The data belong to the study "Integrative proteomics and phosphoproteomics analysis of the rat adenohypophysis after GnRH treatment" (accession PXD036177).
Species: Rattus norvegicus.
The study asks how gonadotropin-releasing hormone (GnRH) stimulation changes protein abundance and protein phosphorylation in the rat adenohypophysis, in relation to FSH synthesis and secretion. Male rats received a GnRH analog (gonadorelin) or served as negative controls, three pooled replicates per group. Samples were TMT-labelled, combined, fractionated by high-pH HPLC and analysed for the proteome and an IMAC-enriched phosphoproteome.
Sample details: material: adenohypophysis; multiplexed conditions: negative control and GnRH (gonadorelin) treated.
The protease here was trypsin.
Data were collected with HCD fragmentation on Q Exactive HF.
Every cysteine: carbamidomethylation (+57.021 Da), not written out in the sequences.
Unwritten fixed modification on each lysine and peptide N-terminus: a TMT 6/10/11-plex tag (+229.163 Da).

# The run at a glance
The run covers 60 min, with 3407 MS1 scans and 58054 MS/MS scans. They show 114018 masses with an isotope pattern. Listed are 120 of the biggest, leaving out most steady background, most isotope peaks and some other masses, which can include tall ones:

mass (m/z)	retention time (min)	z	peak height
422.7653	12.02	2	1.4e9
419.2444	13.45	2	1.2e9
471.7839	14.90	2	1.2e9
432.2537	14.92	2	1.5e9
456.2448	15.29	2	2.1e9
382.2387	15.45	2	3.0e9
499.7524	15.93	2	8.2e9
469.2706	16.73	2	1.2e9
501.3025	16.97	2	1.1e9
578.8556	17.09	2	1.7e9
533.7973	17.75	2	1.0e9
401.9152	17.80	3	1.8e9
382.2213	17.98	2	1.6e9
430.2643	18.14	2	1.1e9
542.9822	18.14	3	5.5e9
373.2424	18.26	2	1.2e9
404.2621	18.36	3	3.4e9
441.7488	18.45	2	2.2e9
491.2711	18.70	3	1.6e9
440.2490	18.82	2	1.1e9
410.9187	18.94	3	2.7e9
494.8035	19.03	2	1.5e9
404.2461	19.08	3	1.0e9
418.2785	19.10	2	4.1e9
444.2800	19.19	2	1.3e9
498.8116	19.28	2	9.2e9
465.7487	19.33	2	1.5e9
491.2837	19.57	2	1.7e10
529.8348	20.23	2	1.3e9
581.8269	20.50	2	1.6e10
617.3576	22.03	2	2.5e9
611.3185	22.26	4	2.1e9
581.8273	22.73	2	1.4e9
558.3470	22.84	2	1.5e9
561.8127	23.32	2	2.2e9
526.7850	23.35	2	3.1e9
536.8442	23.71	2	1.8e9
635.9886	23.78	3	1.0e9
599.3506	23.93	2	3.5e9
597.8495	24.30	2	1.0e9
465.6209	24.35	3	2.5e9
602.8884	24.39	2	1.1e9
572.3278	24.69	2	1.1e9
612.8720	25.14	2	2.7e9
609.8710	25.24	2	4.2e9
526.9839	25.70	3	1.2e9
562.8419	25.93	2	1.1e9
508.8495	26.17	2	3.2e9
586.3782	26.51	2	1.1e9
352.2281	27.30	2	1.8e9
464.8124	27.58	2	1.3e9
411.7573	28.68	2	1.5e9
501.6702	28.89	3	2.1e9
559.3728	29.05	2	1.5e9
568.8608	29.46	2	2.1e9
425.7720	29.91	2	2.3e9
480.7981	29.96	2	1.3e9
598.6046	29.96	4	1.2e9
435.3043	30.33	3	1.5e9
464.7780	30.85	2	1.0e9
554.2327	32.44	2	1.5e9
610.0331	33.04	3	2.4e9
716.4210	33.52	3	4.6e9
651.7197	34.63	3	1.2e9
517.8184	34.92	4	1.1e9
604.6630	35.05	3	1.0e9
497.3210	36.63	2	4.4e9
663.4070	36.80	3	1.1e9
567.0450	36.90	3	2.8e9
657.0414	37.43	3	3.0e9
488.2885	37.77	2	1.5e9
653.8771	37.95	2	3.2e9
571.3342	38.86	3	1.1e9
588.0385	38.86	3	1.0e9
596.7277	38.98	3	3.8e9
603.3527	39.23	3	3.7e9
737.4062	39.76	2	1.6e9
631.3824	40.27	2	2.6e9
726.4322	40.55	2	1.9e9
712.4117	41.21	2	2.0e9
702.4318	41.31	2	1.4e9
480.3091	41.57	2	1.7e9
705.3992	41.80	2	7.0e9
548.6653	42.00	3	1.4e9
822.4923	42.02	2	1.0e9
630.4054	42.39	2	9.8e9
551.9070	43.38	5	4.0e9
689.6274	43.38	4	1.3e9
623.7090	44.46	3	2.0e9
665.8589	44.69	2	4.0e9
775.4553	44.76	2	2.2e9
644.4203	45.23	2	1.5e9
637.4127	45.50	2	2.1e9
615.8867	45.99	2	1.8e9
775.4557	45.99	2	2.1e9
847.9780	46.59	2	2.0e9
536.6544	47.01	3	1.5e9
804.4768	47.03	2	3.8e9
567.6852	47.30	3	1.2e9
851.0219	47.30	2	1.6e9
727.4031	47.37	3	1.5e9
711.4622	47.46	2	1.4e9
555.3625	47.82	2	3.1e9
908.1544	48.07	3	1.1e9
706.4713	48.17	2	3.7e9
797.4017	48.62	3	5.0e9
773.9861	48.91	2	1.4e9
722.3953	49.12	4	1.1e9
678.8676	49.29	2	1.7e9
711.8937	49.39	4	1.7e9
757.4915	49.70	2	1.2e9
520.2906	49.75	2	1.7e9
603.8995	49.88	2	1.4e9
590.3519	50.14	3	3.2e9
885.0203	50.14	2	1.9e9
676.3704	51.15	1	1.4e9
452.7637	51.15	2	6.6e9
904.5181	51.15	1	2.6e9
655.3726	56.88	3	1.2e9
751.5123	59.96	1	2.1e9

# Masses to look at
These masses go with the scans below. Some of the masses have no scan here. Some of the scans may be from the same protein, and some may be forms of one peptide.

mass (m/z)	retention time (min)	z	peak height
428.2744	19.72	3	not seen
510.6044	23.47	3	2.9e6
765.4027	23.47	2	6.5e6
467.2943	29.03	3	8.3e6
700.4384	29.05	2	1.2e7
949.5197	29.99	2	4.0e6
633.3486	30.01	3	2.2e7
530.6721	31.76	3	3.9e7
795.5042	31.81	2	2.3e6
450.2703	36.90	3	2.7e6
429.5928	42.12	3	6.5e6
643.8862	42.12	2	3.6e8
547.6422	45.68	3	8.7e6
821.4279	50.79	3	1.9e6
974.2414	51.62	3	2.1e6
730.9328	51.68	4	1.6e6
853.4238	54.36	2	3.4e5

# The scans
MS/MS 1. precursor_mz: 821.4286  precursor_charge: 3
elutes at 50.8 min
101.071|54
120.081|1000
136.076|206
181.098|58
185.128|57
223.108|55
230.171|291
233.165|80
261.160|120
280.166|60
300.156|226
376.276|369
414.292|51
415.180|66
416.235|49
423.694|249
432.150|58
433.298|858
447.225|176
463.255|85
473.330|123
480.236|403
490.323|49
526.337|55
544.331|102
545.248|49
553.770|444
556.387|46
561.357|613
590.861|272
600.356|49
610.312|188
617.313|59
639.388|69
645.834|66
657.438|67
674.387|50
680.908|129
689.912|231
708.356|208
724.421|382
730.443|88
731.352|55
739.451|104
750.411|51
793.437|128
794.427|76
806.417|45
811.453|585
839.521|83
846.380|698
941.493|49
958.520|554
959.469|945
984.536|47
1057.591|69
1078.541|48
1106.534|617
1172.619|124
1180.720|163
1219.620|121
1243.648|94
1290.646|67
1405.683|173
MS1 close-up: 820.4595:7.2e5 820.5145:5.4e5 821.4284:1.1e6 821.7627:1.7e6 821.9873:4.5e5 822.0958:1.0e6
Candidate: GESNNDLFLADVFSYQGK - near certain, 99%
Protein: Intraflagellar transport protein 122 homolog (Ift122, A0ABK0LHF1)
Identified fragments:
376.276 y_1
433.298 y_2
561.357 y_3
724.421 y_4
811.453 y_5
958.520 y_6
1057.591 y_7
1172.619 y_8
1243.648 y_9
416.235 b_2
617.313 b_4
731.352 b_5
846.380 b_6
959.469 b_7
1106.534 b_8
1219.620 b_9
1290.646 b_10
1405.683 b_11
544.331 y_3-NH3
793.437 y_5-H2O
794.427 y_5-NH3
941.493 y_6-NH3
1078.541 a_8
185.128 LA internal
233.165 LF-CO internal
261.160 LF internal
300.156 LAD internal
447.225 FLAD internal
101.071 immonium Q
120.081 immonium F
136.076 immonium Y
230.171 intact tag

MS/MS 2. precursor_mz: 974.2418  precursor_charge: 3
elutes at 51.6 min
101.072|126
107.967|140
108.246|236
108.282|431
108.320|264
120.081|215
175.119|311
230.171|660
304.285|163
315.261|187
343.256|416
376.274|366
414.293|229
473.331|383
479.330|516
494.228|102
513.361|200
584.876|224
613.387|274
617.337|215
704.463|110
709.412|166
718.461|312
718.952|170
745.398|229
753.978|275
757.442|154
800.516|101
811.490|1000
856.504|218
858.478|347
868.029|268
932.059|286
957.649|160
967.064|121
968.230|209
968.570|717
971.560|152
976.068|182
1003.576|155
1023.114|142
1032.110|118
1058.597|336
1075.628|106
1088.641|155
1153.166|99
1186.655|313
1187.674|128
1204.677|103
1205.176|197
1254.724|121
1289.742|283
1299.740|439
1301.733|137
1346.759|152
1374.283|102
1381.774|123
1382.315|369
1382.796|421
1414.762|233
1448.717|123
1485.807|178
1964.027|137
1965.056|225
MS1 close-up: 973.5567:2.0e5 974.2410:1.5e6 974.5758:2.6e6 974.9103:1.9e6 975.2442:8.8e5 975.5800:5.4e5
Candidate: IAVSKPNGPLADLQSLLQSGAQVR - near certain, 99%
Protein: 5'-3' exonuclease PLD3 (Pld3, Q5FVH2)
Identified fragments:
175.119 y_1
617.337 y_6
745.398 y_7
858.478 y_8
971.560 y_9
1058.597 y_10
1186.655 y_11
1299.740 y_12
1414.762 y_13
1485.807 y_14
1204.677 y_21 2+
1289.742 y_23 2+
343.256 b_1
414.293 b_2
513.361 b_3
957.649 b_5
479.330 b_5 2+
584.876 b_7 2+
613.387 b_8 2+
718.461 b_10 2+
753.978 b_11 2+
811.490 b_12 2+
868.029 b_13 2+
932.059 b_14 2+
1032.110 b_16 2+
967.064 b_15-NH3 2+
1023.114 b_16-H2O 2+
315.261 a_1
968.230 prec-H2O 3+
968.570 prec-NH3 3+
101.072 immonium Q
230.171 intact tag
1205.176 y_21 2+ isotope

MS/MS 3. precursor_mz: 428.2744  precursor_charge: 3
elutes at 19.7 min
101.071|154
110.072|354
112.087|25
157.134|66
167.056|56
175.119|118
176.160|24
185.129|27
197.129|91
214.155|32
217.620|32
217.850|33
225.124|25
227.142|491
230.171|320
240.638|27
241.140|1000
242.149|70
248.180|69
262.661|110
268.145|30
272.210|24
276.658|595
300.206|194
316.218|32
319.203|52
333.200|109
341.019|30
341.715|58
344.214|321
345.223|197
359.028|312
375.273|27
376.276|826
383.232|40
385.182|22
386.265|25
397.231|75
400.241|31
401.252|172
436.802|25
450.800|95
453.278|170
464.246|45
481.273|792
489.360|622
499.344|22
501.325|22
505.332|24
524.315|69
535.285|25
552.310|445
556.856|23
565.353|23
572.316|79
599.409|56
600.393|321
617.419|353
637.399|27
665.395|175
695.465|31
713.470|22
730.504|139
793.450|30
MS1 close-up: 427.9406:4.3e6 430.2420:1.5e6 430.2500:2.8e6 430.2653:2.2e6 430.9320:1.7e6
Candidate: NHALQIK as its M+1 isotope - near certain, 99%
Protein: GDP-Man:Man(3)GlcNAc(2)-PP-Dol alpha-1,2-mannosyltransferase (Alg11, A6IW88)
Identified fragments:
376.276 y_1
489.360 y_2
617.419 y_3
730.504 y_4
344.214 b_1
481.273 b_2
241.140 b_2 2+
552.310 b_3
276.658 b_3 2+
665.395 b_4
333.200 b_4 2+
793.450 b_5
397.231 b_5 2+
599.409 y_3-H2O
600.393 y_3-NH3
713.470 y_4-NH3
464.246 b_2-NH3
535.285 b_3-NH3
268.145 b_3-NH3 2+
316.218 a_1
453.278 a_2
524.315 a_3
637.399 a_4
157.134 AL-CO internal
185.129 AL internal
214.155 LQ-CO internal
242.149 LQ internal
101.071 immonium Q
110.072 immonium H
230.171 intact tag

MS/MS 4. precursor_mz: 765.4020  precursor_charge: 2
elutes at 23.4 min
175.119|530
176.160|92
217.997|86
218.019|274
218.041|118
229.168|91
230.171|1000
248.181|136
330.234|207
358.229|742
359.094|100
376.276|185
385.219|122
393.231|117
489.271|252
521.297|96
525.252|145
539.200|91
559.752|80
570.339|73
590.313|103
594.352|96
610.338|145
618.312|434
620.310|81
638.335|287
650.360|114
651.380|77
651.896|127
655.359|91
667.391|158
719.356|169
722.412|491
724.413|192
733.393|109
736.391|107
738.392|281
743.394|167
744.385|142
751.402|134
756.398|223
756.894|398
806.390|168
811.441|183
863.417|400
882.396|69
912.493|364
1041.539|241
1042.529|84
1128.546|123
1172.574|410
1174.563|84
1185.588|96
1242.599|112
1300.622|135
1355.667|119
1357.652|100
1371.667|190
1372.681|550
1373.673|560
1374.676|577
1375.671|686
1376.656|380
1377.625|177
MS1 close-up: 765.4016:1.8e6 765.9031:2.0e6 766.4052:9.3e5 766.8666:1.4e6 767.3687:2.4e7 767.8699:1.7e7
Candidate: QMETSGPPAGGLR - near certain, 99%
Protein: Small VCP/p97-interacting protein (Svip, P0C0A9)
Identified fragments:
175.119 y_1
570.339 y_6
667.391 y_7
724.413 y_8
811.441 y_9
912.493 y_10
1041.539 y_11
1172.574 y_12
358.229 b_1
489.271 b_2
618.312 b_3
719.356 b_4
806.390 b_5
863.417 b_6
1128.546 b_9
1185.588 b_10
1242.599 b_11
1355.667 b_12
385.219 y_4-NH3
650.360 y_7-NH3
330.234 a_1
590.313 a_3
756.398 prec-H2O 2+
756.894 prec-NH3 2+
230.171 intact tag

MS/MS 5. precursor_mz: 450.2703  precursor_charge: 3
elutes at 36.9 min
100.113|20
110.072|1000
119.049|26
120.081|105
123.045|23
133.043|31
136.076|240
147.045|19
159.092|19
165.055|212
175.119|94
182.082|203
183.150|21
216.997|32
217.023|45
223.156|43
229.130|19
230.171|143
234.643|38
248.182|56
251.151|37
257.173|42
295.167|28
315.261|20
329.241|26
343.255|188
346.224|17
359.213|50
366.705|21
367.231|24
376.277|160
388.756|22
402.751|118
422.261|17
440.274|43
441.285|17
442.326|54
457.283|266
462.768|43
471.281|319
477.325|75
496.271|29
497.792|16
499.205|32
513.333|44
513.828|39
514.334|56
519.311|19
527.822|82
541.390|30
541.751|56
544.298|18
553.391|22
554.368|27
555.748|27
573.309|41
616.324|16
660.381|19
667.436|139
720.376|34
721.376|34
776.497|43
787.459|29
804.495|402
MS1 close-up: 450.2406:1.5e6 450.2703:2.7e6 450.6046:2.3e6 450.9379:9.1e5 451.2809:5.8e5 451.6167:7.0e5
Candidate: LPINHHIIY - near certain, 99%
Protein: Proteasome 26S subunit, non-ATPase 7 (Psmd7, D4AEH3)
Identified fragments:
182.082 y_1
295.167 y_2
343.255 b_1
553.391 b_3
667.436 b_4
804.495 b_5
402.751 b_5 2+
471.281 b_6 2+
527.822 b_7 2+
462.768 b_6-NH3 2+
519.311 b_7-NH3 2+
315.261 a_1
776.497 a_5
223.156 HI-CO internal
251.151 HI internal
110.072 immonium H
136.076 immonium Y
230.171 intact tag

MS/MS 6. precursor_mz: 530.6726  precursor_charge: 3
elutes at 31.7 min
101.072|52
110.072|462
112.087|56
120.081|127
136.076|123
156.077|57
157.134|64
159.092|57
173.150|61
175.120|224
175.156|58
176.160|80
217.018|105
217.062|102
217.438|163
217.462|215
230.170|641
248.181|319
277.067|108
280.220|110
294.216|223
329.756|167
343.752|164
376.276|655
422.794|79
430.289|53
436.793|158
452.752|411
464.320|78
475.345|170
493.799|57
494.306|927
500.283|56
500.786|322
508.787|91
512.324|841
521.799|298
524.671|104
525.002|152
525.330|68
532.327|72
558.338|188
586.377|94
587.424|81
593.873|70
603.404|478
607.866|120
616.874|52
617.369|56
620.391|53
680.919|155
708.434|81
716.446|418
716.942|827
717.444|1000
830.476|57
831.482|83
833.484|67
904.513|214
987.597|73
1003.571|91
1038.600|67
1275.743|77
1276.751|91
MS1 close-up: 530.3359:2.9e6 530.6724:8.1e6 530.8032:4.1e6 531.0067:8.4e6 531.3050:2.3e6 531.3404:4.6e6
Candidate: KVWDQVK - near certain, 99%
Protein: SWI/SNF-related matrix-associated actin-dependent regulator of chromatin subfamily E member 1 (Smarce1, Q56A18)
Identified fragments:
376.276 y_1
475.345 y_2
603.404 y_3
904.513 y_5
452.752 y_5 2+
1003.571 y_6
587.424 b_1
294.216 b_1 2+
343.752 b_2 2+
436.793 b_3 2+
987.597 b_4
494.306 b_4 2+
558.338 b_5 2+
607.866 b_6 2+
586.377 y_3-NH3
524.671 prec-H2O 3+
525.002 prec-NH3 3+
101.072 immonium Q
159.092 immonium W
230.170 intact tag

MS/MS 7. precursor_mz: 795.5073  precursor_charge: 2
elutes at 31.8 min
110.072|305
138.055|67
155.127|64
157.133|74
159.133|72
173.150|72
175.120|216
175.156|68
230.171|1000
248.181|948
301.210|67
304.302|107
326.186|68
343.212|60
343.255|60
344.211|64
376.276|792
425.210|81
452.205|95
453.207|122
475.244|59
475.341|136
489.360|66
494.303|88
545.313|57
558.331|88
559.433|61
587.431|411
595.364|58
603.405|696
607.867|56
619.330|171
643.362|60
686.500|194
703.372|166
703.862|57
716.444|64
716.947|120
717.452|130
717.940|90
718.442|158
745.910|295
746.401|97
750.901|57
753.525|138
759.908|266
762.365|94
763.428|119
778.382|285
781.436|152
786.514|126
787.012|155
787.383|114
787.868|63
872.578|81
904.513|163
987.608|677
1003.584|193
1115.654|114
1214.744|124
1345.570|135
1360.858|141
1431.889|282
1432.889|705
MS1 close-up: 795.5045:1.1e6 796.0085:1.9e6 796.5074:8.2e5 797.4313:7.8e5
The same neutral mass as scan 6, at another charge and at about the same time. The peaks in common include scan 6's b_4 2+, b_5 2+, b_6 2+, y_1, y_2, y_3, y_5 and y_6.
Candidate: KVWDQVK - near certain, 99%
Protein: SWI/SNF-related matrix-associated actin-dependent regulator of chromatin subfamily E member 1 (Smarce1, Q56A18)
Identified fragments:
376.276 y_1
475.341 y_2
603.405 y_3
718.442 y_4
904.513 y_5
1003.584 y_6
587.431 b_1
686.500 b_2
872.578 b_3
987.608 b_4
494.303 b_4 2+
1115.654 b_5
558.331 b_5 2+
1214.744 b_6
607.867 b_6 2+
559.433 a_1
230.171 intact tag

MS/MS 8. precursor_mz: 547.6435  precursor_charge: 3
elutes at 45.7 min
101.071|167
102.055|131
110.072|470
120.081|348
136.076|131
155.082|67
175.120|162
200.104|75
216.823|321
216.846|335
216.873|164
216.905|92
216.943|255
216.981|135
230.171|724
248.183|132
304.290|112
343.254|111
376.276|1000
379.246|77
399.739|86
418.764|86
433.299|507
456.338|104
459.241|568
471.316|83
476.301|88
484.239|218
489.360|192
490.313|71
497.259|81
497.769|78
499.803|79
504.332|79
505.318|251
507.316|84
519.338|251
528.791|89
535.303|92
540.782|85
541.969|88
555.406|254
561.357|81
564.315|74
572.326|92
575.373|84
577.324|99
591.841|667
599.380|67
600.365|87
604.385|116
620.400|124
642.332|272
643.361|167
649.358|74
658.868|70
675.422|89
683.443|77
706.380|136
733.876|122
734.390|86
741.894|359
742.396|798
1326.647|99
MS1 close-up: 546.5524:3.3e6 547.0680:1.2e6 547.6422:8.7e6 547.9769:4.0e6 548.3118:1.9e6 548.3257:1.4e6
Candidate: NDIAINELMK plus a sodium ion in place of a proton (+21.982 Da), site not determined - very likely, 90%
Protein: Proteasome 26S subunit, non-ATPase 7 (Psmd7, D4AEH3)
Identified fragments:
376.276 y_1
507.316 y_2
620.400 y_3
535.303 y_7 2+
591.841 y_8 2+
649.358 y_9 2+
459.241 b_2
572.326 b_3
643.361 b_4
541.969 prec-NH3 3+
230.171 intact tag

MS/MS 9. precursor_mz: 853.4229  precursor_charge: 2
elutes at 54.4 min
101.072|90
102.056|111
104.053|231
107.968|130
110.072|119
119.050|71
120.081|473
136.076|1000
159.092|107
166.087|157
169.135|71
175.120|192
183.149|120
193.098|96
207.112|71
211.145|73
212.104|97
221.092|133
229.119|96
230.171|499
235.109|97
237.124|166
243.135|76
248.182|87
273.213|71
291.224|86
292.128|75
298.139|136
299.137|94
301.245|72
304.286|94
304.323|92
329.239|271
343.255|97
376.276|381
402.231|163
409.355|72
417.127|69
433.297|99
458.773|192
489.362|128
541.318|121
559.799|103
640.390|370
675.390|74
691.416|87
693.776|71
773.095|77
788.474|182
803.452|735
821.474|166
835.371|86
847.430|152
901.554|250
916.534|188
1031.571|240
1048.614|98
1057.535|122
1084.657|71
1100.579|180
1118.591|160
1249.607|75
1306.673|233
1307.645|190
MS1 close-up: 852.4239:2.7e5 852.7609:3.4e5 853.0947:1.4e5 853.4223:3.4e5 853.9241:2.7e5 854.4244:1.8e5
Candidate: VPDVYIDSMGYAF - near certain, 99%
Protein: GDP-Man:Man(3)GlcNAc(2)-PP-Dol alpha-1,2-mannosyltransferase (Alg11, A6IW88)
Identified fragments:
166.087 y_1
237.124 y_2
329.239 b_1
541.318 b_3
640.390 b_4
803.452 b_5
916.534 b_6
1031.571 b_7
1118.591 b_8
1306.673 b_10
1100.579 b_8-H2O
301.245 a_1
193.098 GY-CO internal
207.112 YA-CO internal
221.092 GY internal
229.119 ID internal
235.109 YA internal
292.128 GYA internal
104.053 immonium M
120.081 immonium F
136.076 immonium Y
230.171 intact tag

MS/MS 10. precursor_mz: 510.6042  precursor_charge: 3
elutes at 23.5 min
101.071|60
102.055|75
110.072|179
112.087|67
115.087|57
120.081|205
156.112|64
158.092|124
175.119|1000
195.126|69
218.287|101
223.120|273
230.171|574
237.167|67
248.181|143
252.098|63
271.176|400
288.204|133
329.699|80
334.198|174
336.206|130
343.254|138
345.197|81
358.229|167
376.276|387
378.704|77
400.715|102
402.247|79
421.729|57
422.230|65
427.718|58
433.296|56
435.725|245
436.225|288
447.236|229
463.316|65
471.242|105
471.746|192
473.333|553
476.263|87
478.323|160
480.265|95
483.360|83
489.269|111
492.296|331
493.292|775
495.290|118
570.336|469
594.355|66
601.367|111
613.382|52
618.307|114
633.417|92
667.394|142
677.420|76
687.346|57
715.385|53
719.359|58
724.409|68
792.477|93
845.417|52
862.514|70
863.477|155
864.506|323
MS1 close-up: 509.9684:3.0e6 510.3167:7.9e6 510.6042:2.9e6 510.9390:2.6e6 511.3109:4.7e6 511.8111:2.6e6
Same neutral mass as scan 4, in a different charge state and at about the same time. The peaks in common include that scan's b_1, b_2, b_3, b_4, y_1, y_6, y_7 and y_8.
Candidate: QMETSGPPAGGLR - near certain, 99%
Protein: Small VCP/p97-interacting protein (Svip, P0C0A9)
Identified fragments:
175.119 y_1
288.204 y_2
402.247 y_4
570.336 y_6
667.394 y_7
334.198 y_7 2+
724.409 y_8
358.229 b_1
489.269 b_2
618.307 b_3
719.359 b_4
158.092 y_1-NH3
271.176 y_2-NH3
101.071 immonium Q
102.055 immonium E
112.087 immonium R-NH3
230.171 intact tag

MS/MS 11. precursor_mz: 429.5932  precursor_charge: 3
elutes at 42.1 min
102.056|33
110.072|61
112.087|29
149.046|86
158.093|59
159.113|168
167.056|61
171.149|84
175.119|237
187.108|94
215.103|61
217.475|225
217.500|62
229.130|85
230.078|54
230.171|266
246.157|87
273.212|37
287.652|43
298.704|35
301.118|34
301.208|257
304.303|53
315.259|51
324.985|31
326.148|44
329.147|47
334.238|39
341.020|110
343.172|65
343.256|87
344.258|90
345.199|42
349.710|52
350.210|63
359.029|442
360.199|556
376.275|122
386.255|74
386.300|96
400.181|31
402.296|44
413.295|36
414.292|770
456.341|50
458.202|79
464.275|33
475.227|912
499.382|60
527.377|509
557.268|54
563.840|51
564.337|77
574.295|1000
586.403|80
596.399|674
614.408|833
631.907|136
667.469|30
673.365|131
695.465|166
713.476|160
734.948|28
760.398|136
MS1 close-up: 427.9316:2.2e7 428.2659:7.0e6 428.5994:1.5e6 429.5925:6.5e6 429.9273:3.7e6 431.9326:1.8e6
Candidate: ALLSVVDNAR - near certain, 99%
Protein: 5'-3' exonuclease PLD3 (Pld3, Q5FVH2)
Identified fragments:
175.119 y_1
246.157 y_2
360.199 y_3
475.227 y_4
574.295 y_5
287.652 y_5 2+
673.365 y_6
760.398 y_7
301.208 b_1
414.292 b_2
527.377 b_3
614.408 b_4
713.476 b_5
158.093 y_1-NH3
229.130 y_2-NH3
343.172 y_3-NH3
458.202 y_4-NH3
557.268 y_5-NH3
596.399 b_4-H2O
695.465 b_5-H2O
273.212 a_1
386.300 a_2
499.382 a_3
159.113 SV-CO internal
187.108 SV internal
215.103 VD internal
230.078 DN internal
329.147 VDN internal
400.181 VDNA internal
112.087 immonium R-NH3
230.171 intact tag

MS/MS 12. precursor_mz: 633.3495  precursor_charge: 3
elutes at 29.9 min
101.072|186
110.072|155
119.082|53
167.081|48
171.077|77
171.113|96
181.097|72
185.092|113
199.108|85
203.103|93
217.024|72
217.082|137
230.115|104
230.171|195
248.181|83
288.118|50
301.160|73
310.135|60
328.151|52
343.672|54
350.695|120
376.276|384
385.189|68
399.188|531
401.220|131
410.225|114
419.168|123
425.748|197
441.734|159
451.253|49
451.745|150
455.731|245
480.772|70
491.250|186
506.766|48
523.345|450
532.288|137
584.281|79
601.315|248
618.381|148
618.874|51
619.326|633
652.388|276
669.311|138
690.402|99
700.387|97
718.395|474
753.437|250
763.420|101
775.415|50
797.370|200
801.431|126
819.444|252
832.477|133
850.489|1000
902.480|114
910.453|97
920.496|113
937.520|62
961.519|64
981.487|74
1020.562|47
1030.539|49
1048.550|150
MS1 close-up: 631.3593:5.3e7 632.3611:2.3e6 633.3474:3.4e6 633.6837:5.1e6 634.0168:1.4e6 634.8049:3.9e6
Candidate: SSGASVTTQPTEFK - near certain, 99%
Protein: Polymerase delta-interacting protein 3 (Poldip3, A6HT84)
Identified fragments:
376.276 y_1
523.345 y_2
652.388 y_3
753.437 y_4
850.489 y_5
425.748 y_5 2+
532.288 b_4
619.326 b_5
718.395 b_6
819.444 b_7
920.496 b_8
1048.550 b_9
832.477 y_5-H2O
961.519 y_6-NH3
480.772 y_6-H2O 2+
601.315 b_5-H2O
700.387 b_6-H2O
801.431 b_7-H2O
902.480 b_8-H2O
1030.539 b_9-H2O
690.402 a_6
171.113 PT-CO internal
181.097 PT-H2O internal
185.092 TT-H2O internal
199.108 PT internal
203.103 TT internal
230.115 TQ internal
328.151 PTE internal
101.072 immonium Q
230.171 intact tag

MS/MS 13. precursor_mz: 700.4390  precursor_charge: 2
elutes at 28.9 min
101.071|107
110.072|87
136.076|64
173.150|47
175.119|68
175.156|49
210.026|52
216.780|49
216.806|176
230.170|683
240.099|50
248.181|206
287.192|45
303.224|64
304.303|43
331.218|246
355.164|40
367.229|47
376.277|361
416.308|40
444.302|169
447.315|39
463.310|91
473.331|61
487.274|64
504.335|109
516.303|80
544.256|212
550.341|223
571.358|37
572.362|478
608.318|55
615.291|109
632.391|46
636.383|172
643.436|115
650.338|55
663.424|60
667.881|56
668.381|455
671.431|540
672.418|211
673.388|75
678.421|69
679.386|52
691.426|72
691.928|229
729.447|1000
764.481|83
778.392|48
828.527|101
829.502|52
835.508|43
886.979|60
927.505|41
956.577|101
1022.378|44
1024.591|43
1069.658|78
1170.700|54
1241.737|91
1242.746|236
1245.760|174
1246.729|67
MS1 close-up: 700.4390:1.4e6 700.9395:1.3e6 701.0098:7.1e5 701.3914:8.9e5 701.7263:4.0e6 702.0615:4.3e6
Candidate: TIQVPQQK - near certain, 99%
Protein: Polymerase delta-interacting protein 3 (Poldip3, A6HT84)
Identified fragments:
376.277 y_1
504.335 y_2
632.391 y_3
729.447 y_4
956.577 y_6
1069.658 y_7
331.218 b_1
444.302 b_2
572.362 b_3
671.431 b_4
1024.591 b_7
303.224 a_1
416.308 a_2
643.436 a_4
691.426 prec-H2O 2+
691.928 prec-NH3 2+
101.071 immonium Q
230.170 intact tag

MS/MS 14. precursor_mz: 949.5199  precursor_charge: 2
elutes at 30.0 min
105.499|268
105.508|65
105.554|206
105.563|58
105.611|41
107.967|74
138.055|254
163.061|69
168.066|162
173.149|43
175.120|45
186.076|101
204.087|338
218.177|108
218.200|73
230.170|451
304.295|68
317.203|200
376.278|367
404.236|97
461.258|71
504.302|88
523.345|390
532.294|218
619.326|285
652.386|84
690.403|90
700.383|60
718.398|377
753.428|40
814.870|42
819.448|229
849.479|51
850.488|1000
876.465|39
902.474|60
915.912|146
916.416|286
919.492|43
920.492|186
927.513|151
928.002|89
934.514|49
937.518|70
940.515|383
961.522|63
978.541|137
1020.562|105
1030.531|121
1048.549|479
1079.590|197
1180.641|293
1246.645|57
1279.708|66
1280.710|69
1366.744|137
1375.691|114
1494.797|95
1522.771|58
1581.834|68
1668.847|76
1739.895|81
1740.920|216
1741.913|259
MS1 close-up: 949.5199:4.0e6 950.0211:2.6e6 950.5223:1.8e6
Same neutral mass as scan 12, at another charge and at about the same time. Recurring here: that scan's b_7, b_8, b_9, y_1, y_2, y_3, y_4 and y_5.
Candidate: SSGASVTTQPTEFK - near certain, 99%
Protein: Polymerase delta-interacting protein 3 (Poldip3, A6HT84)
Identified fragments:
376.278 y_1
523.345 y_2
652.386 y_3
753.428 y_4
850.488 y_5
978.541 y_6
1079.590 y_7
1180.641 y_8
1279.708 y_9
1366.744 y_10
1494.797 y_12
1581.834 y_13
317.203 b_1
404.236 b_2
461.258 b_3
532.294 b_4
619.326 b_5
718.398 b_6
819.448 b_7
920.492 b_8
1048.549 b_9
1246.645 b_11
1375.691 b_12
1522.771 b_13
961.522 y_6-NH3
700.383 b_6-H2O
902.474 b_8-H2O
1030.531 b_9-H2O
504.302 a_4
690.403 a_6
940.515 prec-H2O 2+
230.170 intact tag
1280.710 y_9 isotope

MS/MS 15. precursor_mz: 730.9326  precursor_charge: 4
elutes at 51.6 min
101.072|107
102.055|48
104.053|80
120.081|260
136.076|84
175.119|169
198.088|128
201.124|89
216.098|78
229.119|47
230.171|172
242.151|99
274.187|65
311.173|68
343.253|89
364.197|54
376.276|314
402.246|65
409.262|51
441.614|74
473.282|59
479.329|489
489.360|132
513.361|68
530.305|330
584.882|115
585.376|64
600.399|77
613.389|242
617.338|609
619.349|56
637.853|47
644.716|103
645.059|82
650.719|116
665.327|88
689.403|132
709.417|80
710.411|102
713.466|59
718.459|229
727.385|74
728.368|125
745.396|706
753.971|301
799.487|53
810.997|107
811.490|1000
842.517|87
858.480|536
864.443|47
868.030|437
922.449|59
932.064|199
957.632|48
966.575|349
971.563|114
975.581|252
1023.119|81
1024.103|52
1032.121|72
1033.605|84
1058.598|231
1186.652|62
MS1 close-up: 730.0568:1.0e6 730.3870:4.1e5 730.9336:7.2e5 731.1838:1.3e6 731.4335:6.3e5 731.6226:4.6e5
The same neutral mass as scan 2, at another charge and at about the same time. Shared peaks include that scan's b_16 2+, y_1, y_6, y_7, y_8, y_9, y_10 and y_11.
Candidate: IAVSKPNGPLADLQSLLQSGAQVR - near certain, 99%
Protein: 5'-3' exonuclease PLD3 (Pld3, Q5FVH2)
Identified fragments:
175.119 y_1
274.187 y_2
402.246 y_3
473.282 y_4
530.305 y_5
617.338 y_6
745.396 y_7
858.480 y_8
971.563 y_9
1058.598 y_10
1186.652 y_11
343.253 b_1
513.361 b_3
600.399 b_4
479.329 b_5 2+
584.882 b_7 2+
613.389 b_8 2+
718.459 b_10 2+
753.971 b_11 2+
811.490 b_12 2+
868.030 b_13 2+
932.064 b_14 2+
975.581 b_15 2+
1032.121 b_16 2+
727.385 y_7-H2O
728.368 y_7-NH3
364.197 y_7-H2O 2+
966.575 b_15-H2O 2+
1023.119 b_16-H2O 2+
198.088 QS-H2O internal
201.124 SL internal
216.098 QS internal
229.119 DL internal
242.151 LQ internal
101.072 immonium Q
230.171 intact tag

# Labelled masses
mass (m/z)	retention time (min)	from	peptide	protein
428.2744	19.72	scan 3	NHALQIK as its M+1 isotope	Alg11
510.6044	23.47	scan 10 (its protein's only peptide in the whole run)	QMETSGPPAGGLR	Svip (rests on one peptide)
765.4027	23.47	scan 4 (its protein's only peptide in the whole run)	QMETSGPPAGGLR	Svip (rests on one peptide)
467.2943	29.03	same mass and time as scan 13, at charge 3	TIQVPQQK	Poldip3
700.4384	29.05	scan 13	TIQVPQQK	Poldip3
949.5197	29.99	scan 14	SSGASVTTQPTEFK	Poldip3
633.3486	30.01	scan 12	SSGASVTTQPTEFK	Poldip3
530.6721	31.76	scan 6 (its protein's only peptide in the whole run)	KVWDQVK	Smarce1 (rests on one peptide)
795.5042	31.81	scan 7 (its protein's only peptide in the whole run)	KVWDQVK	Smarce1 (rests on one peptide)
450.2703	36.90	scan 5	LPINHHIIY	Psmd7
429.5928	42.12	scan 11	ALLSVVDNAR	Pld3
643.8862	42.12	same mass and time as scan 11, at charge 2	ALLSVVDNAR	Pld3
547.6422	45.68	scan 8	NDIAINELMK plus a sodium ion in place of a proton (+21.982 Da), site not determined	Psmd7
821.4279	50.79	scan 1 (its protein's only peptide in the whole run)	GESNNDLFLADVFSYQGK	Ift122 (rests on one peptide)
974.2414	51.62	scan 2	IAVSKPNGPLADLQSLLQSGAQVR	Pld3
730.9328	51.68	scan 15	IAVSKPNGPLADLQSLLQSGAQVR	Pld3
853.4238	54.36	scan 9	VPDVYIDSMGYAF	Alg11

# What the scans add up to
- Scans 2, 11 and 15: 2 peptides of 5'-3' exonuclease PLD3 (Pld3, Q5FVH2). These scans cover residues 163-186 and 308-317 of its 488 residues.
- Scans 3 and 9: 2 peptides of GDP-Man:Man(3)GlcNAc(2)-PP-Dol alpha-1,2-mannosyltransferase (Alg11, A6IW88). These scans cover residues 168-180 and 314-320 of its 492 residues.
- Scans 5 and 8: 2 peptides of Proteasome 26S subunit, non-ATPase 7 (Psmd7, D4AEH3). These scans cover residues 104-113 and 226-234 of its 326 residues.
- Scans 12, 13 and 14: 2 peptides of Polymerase delta-interacting protein 3 (Poldip3, A6HT84). These scans cover residues 148-155 and 404-417 of its 420 residues.